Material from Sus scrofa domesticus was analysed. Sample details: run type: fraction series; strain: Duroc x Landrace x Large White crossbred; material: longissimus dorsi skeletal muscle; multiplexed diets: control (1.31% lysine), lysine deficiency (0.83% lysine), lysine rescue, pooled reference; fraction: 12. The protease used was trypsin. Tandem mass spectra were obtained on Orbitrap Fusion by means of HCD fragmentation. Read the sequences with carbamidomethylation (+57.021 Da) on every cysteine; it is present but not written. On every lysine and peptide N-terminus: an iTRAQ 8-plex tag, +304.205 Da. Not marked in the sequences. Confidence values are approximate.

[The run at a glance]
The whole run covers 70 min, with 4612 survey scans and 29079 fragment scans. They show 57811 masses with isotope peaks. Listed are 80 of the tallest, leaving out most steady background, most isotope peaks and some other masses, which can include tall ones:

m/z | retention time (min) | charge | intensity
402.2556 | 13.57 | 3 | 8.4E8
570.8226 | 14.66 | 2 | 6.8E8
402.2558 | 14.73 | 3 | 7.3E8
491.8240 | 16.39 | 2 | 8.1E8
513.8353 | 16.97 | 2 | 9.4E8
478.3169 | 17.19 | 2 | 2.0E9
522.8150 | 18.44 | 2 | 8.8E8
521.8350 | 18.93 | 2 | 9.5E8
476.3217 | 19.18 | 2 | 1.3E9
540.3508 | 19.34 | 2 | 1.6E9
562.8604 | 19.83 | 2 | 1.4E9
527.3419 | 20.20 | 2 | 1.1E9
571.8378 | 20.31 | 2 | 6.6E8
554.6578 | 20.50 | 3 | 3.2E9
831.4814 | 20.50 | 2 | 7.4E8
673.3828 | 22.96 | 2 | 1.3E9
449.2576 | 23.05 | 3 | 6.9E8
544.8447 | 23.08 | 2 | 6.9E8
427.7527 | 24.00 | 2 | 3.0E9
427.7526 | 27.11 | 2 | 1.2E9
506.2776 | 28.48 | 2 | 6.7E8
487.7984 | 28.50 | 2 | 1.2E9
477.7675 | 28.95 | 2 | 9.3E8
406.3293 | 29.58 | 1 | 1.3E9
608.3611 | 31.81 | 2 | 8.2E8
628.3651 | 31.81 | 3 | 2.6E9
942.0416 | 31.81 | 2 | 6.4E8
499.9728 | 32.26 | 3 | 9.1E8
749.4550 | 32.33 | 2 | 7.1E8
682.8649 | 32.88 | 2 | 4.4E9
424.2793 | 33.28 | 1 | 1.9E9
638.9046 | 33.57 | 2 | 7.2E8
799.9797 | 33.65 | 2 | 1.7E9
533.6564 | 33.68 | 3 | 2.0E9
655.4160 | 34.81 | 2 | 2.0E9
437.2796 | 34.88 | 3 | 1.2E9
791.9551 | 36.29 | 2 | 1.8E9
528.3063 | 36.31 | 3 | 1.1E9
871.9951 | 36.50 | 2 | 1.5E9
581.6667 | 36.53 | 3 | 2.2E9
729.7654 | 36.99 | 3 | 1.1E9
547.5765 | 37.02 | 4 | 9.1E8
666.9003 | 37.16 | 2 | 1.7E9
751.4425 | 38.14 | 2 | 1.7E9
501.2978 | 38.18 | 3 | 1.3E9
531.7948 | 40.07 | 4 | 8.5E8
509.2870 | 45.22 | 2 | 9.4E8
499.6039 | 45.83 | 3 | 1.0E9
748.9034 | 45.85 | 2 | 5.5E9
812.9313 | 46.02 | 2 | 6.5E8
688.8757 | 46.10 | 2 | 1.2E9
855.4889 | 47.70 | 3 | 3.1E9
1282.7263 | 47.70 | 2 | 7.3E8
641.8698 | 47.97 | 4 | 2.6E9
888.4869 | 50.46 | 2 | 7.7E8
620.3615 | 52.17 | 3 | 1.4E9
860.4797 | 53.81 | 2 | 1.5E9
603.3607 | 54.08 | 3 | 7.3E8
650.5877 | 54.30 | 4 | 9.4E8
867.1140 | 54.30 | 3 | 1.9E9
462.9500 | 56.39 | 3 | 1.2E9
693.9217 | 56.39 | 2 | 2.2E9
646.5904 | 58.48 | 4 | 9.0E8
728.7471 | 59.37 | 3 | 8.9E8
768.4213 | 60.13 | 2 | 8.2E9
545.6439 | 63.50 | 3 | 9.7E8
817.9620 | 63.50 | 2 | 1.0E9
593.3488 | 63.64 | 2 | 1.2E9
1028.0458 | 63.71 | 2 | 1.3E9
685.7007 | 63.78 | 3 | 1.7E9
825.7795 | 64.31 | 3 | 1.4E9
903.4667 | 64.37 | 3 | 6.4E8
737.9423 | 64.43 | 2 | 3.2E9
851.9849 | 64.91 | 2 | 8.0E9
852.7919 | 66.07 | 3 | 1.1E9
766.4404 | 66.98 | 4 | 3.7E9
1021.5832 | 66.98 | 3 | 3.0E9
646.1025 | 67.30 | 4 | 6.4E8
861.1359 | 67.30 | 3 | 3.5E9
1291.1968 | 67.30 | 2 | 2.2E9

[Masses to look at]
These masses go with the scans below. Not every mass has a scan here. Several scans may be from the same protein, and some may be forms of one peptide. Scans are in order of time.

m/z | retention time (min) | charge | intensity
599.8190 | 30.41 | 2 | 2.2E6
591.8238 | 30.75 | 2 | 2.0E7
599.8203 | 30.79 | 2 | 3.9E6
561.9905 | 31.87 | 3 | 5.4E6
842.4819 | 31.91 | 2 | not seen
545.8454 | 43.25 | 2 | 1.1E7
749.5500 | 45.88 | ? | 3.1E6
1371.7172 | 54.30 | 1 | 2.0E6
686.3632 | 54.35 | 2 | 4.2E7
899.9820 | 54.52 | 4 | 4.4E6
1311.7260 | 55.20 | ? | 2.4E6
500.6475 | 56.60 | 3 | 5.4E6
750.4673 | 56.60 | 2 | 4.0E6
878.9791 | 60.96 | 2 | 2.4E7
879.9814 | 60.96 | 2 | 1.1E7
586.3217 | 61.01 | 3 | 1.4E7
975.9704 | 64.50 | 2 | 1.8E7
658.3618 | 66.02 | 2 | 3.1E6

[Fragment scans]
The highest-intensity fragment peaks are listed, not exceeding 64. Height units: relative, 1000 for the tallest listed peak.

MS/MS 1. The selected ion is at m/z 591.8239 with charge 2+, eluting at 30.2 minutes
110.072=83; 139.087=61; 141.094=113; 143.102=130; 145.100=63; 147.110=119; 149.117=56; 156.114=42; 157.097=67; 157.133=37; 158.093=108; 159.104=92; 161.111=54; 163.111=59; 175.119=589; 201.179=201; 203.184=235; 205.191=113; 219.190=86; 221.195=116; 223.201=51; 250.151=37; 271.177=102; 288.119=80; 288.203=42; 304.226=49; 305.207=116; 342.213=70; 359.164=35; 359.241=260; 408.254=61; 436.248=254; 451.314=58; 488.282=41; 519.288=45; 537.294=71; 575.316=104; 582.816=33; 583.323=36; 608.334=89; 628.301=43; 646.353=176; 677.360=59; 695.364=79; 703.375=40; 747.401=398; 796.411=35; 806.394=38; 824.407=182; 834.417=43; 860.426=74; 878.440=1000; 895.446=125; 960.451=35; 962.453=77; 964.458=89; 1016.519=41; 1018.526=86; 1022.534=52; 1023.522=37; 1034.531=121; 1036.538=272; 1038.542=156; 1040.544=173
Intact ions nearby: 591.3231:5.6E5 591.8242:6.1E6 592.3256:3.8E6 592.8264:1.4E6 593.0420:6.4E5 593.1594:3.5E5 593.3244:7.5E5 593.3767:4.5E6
Fragment ions:
ion	m/z
y1	175.119
y7	747.401
y3	359.241
b1	436.248
b5	824.407
y6	646.353
b6	895.446
y1-17	158.093
y5	575.316
y2-17	271.177
b3	608.334
int ASE	288.119
b4	695.364
b2	537.294
y3-17	342.213
a1	408.254
b4-18	677.360
b2-18	519.288
y2	288.203
y4	488.282
b5-18	806.394
p-17^2+	583.323
a5	796.411
p-18^2+	582.816
Candidate peptides:
- MTASEALR 0.99
From: Titin (A0A480SN35)

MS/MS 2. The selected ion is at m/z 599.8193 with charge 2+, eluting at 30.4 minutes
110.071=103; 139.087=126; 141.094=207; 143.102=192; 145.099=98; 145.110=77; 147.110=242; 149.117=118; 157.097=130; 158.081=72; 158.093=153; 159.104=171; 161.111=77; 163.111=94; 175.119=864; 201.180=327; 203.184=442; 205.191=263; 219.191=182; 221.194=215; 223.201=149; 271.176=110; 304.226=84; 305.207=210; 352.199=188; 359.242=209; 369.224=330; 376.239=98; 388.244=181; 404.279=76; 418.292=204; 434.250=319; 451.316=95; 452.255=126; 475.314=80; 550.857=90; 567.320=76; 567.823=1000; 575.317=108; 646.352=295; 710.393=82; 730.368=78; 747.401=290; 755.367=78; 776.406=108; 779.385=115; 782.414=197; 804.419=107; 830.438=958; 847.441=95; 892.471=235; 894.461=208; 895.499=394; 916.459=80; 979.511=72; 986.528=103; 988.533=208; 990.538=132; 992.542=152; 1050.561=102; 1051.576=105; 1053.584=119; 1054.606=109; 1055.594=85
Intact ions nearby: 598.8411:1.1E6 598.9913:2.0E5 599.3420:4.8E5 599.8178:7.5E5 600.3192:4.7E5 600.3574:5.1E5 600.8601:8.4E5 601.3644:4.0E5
Against scan 1, this peptide measures about 15.99 Da heavier. Recurring here: that scan's y1, y3, y5, y6 and y7.
Fragment ions:
ion	m/z
p-64^2+	567.823
y1	175.119
y6	646.352
y7	747.401
y3	359.242
y1-17	158.093
b1	452.255
y2-17	271.176
y5	575.317
b5-64	776.406
y7-17	730.368
Candidate peptides:
- M[Oxidation]TASEALR 0.99
From: Titin (A0A480SN35)

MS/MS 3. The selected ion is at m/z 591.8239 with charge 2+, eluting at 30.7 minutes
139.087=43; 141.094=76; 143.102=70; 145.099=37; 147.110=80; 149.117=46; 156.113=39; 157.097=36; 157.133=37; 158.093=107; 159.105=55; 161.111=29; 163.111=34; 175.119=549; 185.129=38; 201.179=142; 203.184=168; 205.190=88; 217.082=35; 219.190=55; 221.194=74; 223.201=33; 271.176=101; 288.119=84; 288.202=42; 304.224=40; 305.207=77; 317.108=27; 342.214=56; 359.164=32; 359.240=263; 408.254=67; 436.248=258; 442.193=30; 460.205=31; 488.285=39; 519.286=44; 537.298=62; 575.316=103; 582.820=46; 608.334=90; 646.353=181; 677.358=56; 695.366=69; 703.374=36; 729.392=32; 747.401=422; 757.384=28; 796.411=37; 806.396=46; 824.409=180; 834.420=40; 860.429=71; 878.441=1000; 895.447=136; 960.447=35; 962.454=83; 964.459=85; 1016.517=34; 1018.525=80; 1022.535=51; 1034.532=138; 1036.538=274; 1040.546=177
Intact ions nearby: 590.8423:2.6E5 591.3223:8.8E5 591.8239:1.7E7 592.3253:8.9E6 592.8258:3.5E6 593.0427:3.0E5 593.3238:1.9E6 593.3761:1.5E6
Same precursor as scan 1 and at about the same time. Recurring here: that scan's b6, y1, y2, y3, y4, y5, y6 and y7.
Fragment ions:
ion	m/z
y1	175.119
y7	747.401
y3	359.240
b1	436.248
y6	646.353
b5	824.409
b6	895.447
y1-17	158.093
y5	575.316
y2-17	271.176
b3	608.334
int ASE	288.119
b4	695.366
a1	408.254
b2	537.298
y3-17	342.214
b4-18	677.358
p-18^2+	582.820
b5-18	806.396
b2-18	519.286
y2	288.202
y4	488.285
int AL	185.129
int AL-28	157.133
a5	796.411
int SE	217.082
y7-18	729.392
Candidate peptides:
- MTASEALR 0.99
From: Titin (A0A480SN35)

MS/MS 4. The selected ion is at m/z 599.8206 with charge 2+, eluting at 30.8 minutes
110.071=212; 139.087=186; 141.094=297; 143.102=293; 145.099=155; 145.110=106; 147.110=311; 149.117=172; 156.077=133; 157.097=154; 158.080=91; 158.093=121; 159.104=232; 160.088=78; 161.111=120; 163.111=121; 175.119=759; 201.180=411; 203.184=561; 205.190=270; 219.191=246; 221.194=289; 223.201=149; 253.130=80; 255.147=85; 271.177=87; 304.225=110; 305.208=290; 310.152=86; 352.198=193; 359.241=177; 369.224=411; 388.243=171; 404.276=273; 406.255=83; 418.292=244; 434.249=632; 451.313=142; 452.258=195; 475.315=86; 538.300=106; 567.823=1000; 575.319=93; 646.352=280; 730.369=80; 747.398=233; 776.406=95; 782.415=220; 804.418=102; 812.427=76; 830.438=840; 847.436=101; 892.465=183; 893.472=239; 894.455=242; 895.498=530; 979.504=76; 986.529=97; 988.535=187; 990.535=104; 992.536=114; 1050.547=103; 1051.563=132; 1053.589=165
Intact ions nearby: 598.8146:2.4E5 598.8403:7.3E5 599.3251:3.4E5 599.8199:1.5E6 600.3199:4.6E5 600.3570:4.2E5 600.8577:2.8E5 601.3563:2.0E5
The same precursor as scan 2 and at about the same time. Shared peaks include that scan's y1, y3, y5, y6 and y7.
Fragment ions:
ion	m/z
p-64^2+	567.823
y1	175.119
y6	646.352
y7	747.398
y3	359.241
y1-17	158.093
b5-64	776.406
y5	575.319
y2-17	271.177
y7-17	730.369
Candidate peptides:
- M[Oxidation]TASEALR 0.90
From: Titin (A0A480SN35)

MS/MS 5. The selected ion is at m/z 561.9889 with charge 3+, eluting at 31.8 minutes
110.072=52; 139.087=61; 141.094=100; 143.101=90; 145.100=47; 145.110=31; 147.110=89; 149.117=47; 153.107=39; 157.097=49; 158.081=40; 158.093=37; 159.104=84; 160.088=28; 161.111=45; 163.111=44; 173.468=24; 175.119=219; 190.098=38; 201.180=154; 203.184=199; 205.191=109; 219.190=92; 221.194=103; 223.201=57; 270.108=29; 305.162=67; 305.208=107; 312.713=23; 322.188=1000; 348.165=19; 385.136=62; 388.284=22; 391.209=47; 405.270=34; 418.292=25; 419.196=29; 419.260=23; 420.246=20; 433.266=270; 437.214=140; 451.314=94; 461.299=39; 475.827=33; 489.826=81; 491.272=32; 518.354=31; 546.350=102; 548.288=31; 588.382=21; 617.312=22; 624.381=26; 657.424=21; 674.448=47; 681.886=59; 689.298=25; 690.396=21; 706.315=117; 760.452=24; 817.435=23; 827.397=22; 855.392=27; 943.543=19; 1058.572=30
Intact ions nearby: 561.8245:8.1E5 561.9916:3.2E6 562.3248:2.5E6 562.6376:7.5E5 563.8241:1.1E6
Fragment ions:
ion	m/z
y2	322.188
b1	433.266
y1	175.119
y3	437.214
y6	706.315
b2	546.350
b3^2+	489.826
y2-17	305.162
int PGDN[Deamidated]	385.136
b7^2+	681.886
y1-17	158.093
a1	405.270
a2	518.354
int PGD	270.108
b6^2+	624.381
y6-17	689.298
Candidate peptides:
- QLKPGDN[Deamidated]FR 0.99
From: Titin (A0A480SN35)

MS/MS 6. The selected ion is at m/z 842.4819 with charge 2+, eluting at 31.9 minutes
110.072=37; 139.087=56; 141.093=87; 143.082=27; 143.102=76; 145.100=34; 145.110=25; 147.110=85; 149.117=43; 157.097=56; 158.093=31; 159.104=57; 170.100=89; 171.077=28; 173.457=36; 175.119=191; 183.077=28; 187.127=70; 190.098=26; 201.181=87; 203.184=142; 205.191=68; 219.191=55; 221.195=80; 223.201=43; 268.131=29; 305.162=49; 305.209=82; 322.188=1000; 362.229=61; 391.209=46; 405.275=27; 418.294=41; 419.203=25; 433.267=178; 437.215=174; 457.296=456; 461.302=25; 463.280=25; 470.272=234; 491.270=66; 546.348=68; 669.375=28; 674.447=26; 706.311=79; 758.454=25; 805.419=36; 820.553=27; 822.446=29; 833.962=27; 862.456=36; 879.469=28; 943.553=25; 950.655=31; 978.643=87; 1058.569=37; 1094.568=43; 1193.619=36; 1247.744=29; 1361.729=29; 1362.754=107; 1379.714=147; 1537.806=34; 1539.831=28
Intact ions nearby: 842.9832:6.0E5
Same neutral mass as scan 5, at another charge and at about the same time. Shared peaks include scan 5's b1, b2, y1, y2, y3 and y6.
Fragment ions:
ion	m/z
y2	322.188
y1	175.119
b1	433.267
y3	437.215
b7	1362.754
b3	978.643
whole tag	305.209
y6	706.311
b2	546.348
y2-17	305.162
y1-17	158.093
a3	950.655
b6	1247.744
a1	405.275
p-17^2+	833.962
y3-18	419.203
Candidate peptides:
- QLKPGDN[Deamidated]FR 0.99
From: Titin (A0A480SN35)

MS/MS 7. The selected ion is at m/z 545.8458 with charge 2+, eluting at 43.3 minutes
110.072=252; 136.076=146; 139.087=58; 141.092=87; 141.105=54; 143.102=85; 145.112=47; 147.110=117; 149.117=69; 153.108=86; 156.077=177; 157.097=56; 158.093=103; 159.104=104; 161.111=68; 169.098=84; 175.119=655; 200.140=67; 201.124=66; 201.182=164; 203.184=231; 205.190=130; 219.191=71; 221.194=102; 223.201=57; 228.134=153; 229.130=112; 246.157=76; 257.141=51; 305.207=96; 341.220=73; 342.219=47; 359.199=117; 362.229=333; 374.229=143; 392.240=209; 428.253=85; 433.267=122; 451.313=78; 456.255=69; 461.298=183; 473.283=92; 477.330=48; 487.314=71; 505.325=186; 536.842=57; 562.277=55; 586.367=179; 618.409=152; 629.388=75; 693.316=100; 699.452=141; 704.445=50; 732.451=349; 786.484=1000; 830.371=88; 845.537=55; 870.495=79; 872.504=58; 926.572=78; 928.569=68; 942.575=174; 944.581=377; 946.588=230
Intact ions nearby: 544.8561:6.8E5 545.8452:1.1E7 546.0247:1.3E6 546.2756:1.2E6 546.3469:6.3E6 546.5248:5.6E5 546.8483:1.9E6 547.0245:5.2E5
Fragment ions:
ion	m/z
y1	175.119
b4	732.451
b1	392.240
b2	505.325
y5	586.367
b3	618.409
y6	699.452
y2-17	229.130
y1-17	158.093
y4	473.283
y2	246.157
int ILN	341.220
b2-18	487.314
y4-17	456.255
p-18^2+	536.842
b5	845.537
a2	477.330
y3-17	342.219
Candidate peptides:
- SILNIAR 0.99
From: Titin (A0A480SN35)

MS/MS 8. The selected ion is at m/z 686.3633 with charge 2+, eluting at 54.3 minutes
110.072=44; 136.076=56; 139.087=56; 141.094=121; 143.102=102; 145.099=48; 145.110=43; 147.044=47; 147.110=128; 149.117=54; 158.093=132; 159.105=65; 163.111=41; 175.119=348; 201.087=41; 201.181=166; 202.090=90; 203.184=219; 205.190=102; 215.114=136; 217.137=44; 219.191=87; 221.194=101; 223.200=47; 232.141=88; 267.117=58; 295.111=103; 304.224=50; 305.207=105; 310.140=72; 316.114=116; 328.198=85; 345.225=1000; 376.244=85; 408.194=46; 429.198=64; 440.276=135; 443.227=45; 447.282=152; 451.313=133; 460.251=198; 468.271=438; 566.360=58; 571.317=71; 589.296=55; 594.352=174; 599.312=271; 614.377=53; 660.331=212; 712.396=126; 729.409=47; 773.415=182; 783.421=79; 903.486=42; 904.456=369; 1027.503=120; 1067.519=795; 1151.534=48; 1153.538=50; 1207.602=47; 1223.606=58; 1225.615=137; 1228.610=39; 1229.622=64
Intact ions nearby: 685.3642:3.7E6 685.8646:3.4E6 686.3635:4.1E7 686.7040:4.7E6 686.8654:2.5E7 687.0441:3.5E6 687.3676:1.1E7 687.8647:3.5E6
Fragment ions:
ion	m/z
y3	345.225
b1	468.271
y8	904.456
y1	175.119
b2	599.312
y6	660.331
y4	460.251
y7	773.415
y2-17	215.114
y1-17	158.093
b3	712.396
b6	1027.503
int AED	316.114
y2	232.141
y3-17	328.198
a2	571.317
int IAED	429.198
Y immonium	136.076
y5	589.296
y4-17	443.227
int AE	201.087
Candidate peptides:
- YMIAEDLGR 0.99
From: Titin (A0A480SN35)

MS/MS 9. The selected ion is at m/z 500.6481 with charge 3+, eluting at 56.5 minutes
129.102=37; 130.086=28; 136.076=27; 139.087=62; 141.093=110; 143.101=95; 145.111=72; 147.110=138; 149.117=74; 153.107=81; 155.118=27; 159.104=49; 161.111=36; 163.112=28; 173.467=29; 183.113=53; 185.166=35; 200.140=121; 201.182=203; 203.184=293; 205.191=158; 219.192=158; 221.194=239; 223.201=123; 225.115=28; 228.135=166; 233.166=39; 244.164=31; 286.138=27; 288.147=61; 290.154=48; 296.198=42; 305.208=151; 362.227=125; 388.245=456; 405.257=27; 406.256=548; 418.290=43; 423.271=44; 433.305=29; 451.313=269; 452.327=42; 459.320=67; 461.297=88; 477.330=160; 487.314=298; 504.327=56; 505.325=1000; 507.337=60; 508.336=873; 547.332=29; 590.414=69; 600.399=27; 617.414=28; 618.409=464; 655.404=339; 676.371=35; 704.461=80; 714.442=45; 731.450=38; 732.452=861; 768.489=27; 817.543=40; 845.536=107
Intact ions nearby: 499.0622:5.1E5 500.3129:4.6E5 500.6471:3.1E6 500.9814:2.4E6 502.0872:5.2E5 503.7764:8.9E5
Fragment ions:
ion	m/z
b2	505.325
y2	508.336
b4	732.452
b1	406.256
b3	618.409
y3	655.404
b2-18	487.314
y1	451.313
int IN	228.135
a2	477.330
int IN-28	200.140
b5	845.536
a4	704.461
a3	590.414
b4-18	714.442
a5	817.543
y1-18	433.305
y4	768.489
b3-18	600.399
Candidate peptides:
- TVINLFGK 0.99
From: Titin (A0A480SN35)

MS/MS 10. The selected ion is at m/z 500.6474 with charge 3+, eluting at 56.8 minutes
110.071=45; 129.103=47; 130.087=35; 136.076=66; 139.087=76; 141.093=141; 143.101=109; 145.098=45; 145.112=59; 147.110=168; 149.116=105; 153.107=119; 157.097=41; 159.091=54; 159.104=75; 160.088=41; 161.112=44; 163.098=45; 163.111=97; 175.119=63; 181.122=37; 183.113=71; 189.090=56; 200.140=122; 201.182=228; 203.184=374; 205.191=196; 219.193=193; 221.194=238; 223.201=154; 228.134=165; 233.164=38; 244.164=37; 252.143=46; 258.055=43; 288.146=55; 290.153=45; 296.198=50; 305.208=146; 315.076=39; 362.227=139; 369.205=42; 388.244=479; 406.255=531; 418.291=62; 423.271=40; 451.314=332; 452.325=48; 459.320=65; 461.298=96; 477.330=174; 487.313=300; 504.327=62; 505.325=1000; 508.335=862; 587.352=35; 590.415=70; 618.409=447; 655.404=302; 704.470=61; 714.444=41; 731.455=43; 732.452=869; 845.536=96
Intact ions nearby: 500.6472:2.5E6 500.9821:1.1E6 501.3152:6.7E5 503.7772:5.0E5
The same precursor as scan 9 and at about the same time. Recurring here: that scan's b1, b2, b3, b4, b5, y1, y2 and y3.
Fragment ions:
ion	m/z
b2	505.325
b4	732.452
y2	508.335
b1	406.255
b3	618.409
y1	451.314
y3	655.404
b2-18	487.313
a2	477.330
int IN	228.134
whole tag	305.208
int IN-28	200.140
b5	845.536
a3	590.415
b4-18	714.444
Candidate peptides:
- TVINLFGK 0.99
From: Titin (A0A480SN35)

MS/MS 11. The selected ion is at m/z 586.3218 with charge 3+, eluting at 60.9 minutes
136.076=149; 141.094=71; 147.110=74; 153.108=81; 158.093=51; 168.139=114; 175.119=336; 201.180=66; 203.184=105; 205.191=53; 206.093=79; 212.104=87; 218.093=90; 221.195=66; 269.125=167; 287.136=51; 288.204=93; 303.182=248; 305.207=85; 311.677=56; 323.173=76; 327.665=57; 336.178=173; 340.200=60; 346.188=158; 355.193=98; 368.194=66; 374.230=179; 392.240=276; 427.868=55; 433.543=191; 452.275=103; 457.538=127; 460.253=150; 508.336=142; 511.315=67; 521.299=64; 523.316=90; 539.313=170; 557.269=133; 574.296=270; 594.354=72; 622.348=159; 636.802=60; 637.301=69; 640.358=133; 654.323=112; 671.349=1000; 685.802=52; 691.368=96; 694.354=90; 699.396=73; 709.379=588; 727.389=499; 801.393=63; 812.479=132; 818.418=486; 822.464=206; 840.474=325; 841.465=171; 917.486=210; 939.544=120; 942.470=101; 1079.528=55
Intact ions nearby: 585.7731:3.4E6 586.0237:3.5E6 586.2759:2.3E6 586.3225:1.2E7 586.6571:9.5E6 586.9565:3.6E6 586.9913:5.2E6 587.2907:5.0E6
Fragment ions:
ion	m/z
y6	671.349
b4-18	709.379
b4	727.389
y7	818.418
y1	175.119
b5	840.474
y5	574.296
y8	917.486
b5-18	822.464
y6^2+	336.178
b2	539.313
int PNG	269.125
b3-18	622.348
y4	460.253
y5-17	557.269
b3	640.358
a5	812.479
b6	939.544
y6-17	654.323
int PN	212.104
a4	699.396
a2	511.315
int PNGV	368.194
b2-18	521.299
y7-17	801.393
y6-17^2+	327.665
y1-17	158.093
y2-17	287.136
Candidate peptides:
- SFTSLVFPNGVER 0.99
From: Titin (A0A480SN35)

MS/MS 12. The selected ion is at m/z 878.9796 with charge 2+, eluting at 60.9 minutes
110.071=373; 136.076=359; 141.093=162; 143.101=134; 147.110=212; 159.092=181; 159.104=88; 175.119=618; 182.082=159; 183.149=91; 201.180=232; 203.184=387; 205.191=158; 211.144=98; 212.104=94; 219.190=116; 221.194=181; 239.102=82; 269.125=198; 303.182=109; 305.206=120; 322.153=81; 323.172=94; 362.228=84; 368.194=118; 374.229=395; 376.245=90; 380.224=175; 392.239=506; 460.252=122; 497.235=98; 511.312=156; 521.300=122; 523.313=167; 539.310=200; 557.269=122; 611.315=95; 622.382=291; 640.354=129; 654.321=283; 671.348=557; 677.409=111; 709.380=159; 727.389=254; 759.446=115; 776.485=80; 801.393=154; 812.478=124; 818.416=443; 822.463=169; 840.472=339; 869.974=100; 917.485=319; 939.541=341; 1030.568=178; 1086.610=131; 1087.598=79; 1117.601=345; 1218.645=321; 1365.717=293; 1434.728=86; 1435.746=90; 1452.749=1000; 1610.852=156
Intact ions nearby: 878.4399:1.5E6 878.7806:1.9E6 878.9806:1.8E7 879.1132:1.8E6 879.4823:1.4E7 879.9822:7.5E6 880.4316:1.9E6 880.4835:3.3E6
The same neutral mass as scan 11, at another charge and at about the same time. Shared peaks include that scan's b4, b5, b6, y1, y4, y6, y7 and y8.
Fragment ions:
ion	m/z
y1	175.119
y6	671.348
b1	392.239
y7	818.416
y10	1117.601
b6	939.541
b5	840.472
y11	1218.645
y8	917.485
y12	1365.717
y6-17	654.321
b4	727.389
b2	539.310
int PNG	269.125
y9	1030.568
b5-18	822.463
b4-18	709.380
a2	511.312
y7-17	801.393
b7	1086.610
b3	640.354
a5	812.478
y4	460.252
b2-18	521.300
y5-17	557.269
int PNGV	368.194
p-18^2+	869.974
int PNGVE	497.235
int PN	212.104
Candidate peptides:
- SFTSLVFPNGVER 0.99
From: Titin (A0A480SN35)

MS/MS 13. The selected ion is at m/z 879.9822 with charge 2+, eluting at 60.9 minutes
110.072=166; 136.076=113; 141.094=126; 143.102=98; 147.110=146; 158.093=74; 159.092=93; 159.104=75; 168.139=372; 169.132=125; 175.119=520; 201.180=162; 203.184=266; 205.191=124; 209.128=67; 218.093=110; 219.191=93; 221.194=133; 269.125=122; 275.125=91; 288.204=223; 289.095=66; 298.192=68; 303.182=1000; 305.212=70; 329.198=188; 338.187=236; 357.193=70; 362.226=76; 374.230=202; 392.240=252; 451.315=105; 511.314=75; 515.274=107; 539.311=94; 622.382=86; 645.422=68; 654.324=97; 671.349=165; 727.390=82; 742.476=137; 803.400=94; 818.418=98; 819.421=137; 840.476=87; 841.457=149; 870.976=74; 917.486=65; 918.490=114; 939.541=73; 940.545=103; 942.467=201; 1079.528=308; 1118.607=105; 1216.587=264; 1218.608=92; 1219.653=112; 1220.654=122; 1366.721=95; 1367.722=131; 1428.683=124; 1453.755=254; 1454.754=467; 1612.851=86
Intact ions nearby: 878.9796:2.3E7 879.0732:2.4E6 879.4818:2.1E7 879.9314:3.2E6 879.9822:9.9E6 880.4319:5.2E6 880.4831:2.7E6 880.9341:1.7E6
Fragment ions:
ion	m/z
y1	175.119
b1	392.240
y6	671.349
y7 13C	819.421
y8 13C	918.490
b6 13C	940.545
y7	818.418
y6-17	654.324
b2	539.311
b5	840.476
b4	727.390
a2	511.314
y1-17	158.093
b6	939.541
whole tag	305.212
y8	917.486
Candidate peptides:
- SFTSLVFPNGVER at M+2 0.99
From: Titin (A0A480SN35)

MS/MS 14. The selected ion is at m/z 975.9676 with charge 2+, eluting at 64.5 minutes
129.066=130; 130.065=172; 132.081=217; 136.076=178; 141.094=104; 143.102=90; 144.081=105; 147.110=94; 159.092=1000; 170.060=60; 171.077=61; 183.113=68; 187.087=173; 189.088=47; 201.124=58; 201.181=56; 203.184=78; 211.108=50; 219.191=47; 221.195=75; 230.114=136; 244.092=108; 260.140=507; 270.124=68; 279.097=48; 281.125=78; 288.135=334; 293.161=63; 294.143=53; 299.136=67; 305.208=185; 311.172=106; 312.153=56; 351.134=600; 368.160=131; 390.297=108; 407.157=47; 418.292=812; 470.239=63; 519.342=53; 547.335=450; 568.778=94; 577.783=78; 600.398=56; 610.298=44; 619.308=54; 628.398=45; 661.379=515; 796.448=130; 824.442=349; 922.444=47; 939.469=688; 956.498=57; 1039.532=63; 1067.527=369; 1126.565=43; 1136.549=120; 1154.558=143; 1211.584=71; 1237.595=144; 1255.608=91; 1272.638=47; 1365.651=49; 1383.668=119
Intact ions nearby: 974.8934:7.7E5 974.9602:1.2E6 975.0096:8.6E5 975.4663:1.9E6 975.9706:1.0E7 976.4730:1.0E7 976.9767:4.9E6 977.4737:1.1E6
Fragment ions:
ion	m/z
W immonium	159.092
b1	418.292
b5	939.469
b3	661.379
int TW-28	260.140
b2	547.335
b6	1067.527
b4	824.442
int TW	288.135
Y immonium	136.076
b8-18	1237.595
b7	1154.558
int TQ	230.114
y2	368.160
a4	796.448
b7-18	1136.549
b9	1383.668
a1	390.297
int EN	244.092
b8	1255.608
int TW-18	270.124
int VT-18	183.113
a6	1039.532
int ST-18	171.077
int VT	201.124
a2	519.342
b9-18	1365.651
int YD	279.097
b5-17	922.444
int ST	189.088
int ENY	407.157
a7	1126.565
Candidate peptides:
- IENYDQSTQVTWY 0.99
From: Titin (A0A480SN35)

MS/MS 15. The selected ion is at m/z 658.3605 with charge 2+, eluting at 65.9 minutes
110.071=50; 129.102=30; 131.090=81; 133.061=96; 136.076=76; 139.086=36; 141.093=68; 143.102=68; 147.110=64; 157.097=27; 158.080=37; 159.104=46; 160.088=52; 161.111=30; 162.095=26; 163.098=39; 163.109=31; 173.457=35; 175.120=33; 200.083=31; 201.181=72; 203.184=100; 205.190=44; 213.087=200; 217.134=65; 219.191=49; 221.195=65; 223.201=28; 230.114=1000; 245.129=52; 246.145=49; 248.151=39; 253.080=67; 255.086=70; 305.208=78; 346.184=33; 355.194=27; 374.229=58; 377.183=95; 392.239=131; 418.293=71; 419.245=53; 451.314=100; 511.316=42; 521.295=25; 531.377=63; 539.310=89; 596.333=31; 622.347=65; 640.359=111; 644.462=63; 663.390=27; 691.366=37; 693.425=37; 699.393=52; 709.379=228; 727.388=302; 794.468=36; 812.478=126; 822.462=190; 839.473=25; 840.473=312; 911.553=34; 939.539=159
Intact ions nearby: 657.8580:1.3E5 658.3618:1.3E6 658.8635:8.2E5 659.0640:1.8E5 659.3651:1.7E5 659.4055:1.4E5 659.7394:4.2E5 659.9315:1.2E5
Compared with scan 11, the neutral mass is about 441.24 Da lighter. Shared peaks include scan 11's b2, b3, b4, b5 and b6. Shifted by that mass: that scan's y5 to 133.061 (y1 here), y6 to 230.114 (y2 here), y7 to 377.183 (y3 here).
Fragment ions:
ion	m/z
y2	230.114
b5	840.473
b4	727.388
b4-18	709.379
y2-17	213.087
b5-18	822.462
b6	939.539
b1	392.239
a5	812.478
b3	640.359
y1	133.061
y3	377.183
b2	539.310
b3-18	622.347
int FP-28	217.134
a4	699.393
int FP	245.129
a2	511.316
b2-18	521.295
Candidate peptides:
- SFTSLVFPN 0.99
From: Titin (A0A480SN35)

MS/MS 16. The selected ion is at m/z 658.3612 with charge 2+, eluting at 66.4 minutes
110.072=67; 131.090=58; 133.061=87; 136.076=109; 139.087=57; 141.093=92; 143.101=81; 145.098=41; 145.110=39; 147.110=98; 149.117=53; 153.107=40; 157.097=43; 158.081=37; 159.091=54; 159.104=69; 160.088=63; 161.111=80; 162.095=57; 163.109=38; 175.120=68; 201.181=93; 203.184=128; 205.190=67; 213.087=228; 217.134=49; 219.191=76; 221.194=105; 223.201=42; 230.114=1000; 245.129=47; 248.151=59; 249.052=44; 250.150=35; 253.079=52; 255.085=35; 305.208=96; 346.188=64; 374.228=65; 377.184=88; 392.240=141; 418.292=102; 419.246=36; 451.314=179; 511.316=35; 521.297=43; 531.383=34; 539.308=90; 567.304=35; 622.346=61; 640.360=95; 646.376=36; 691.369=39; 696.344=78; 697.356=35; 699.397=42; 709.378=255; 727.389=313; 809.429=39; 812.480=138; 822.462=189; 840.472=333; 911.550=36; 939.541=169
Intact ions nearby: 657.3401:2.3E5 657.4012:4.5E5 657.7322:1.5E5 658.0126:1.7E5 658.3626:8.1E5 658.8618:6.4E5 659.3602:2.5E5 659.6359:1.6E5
Same precursor as scan 15. Shared peaks include scan 15's b2, b3, b4, b5, b6, y1, y2 and y3.
Fragment ions:
ion	m/z
y2	230.114
b5	840.472
b4	727.389
b4-18	709.378
y2-17	213.087
b5-18	822.462
b6	939.541
b1	392.240
a5	812.480
b3	640.360
b2	539.308
y3	377.184
y1	133.061
b3-18	622.346
int FP-28	217.134
int FP	245.129
b2-18	521.297
a4	699.397
a6	911.550
a2	511.316
Candidate peptides:
- SFTSLVFPN 0.99
From: Titin (A0A480SN35)

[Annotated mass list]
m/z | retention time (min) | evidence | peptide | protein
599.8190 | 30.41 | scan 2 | M[Oxidation]TASEALR | Titin (A0A480SN35)
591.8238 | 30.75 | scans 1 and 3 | MTASEALR | Titin (A0A480SN35)
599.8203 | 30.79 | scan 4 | M[Oxidation]TASEALR | Titin (A0A480SN35)
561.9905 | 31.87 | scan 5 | QLKPGDN[Deamidated]FR | Titin (A0A480SN35)
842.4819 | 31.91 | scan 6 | QLKPGDN[Deamidated]FR | Titin (A0A480SN35)
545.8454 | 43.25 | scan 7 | SILNIAR | Titin (A0A480SN35)
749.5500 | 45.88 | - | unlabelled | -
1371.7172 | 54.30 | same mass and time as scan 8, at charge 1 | YMIAEDLGR | Titin (A0A480SN35)
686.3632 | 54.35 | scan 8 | YMIAEDLGR | Titin (A0A480SN35)
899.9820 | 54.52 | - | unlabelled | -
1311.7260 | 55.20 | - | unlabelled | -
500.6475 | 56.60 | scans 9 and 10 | TVINLFGK | Titin (A0A480SN35)
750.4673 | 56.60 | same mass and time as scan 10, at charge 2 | TVINLFGK | Titin (A0A480SN35)
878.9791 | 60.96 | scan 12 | SFTSLVFPNGVER | Titin (A0A480SN35)
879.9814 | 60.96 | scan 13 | SFTSLVFPNGVER at M+2 | Titin (A0A480SN35)
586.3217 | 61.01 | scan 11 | SFTSLVFPNGVER | Titin (A0A480SN35)
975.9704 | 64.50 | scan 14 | IENYDQSTQVTWY | Titin (A0A480SN35)
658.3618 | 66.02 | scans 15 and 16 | SFTSLVFPN | Titin (A0A480SN35)

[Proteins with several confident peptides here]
- Scans 1, 2, 3, 4, 5, 6, 7, 8, 9, 10, 11, 12, 13, 14, 15 and 16: 8 peptides of Titin (A0A480SN35). These scans cover residues 25856-25868, 25955-25962, 26026-26034, 26072-26078, 26172-26180, 26269-26276 and 26366-26378 of its 28113 residues.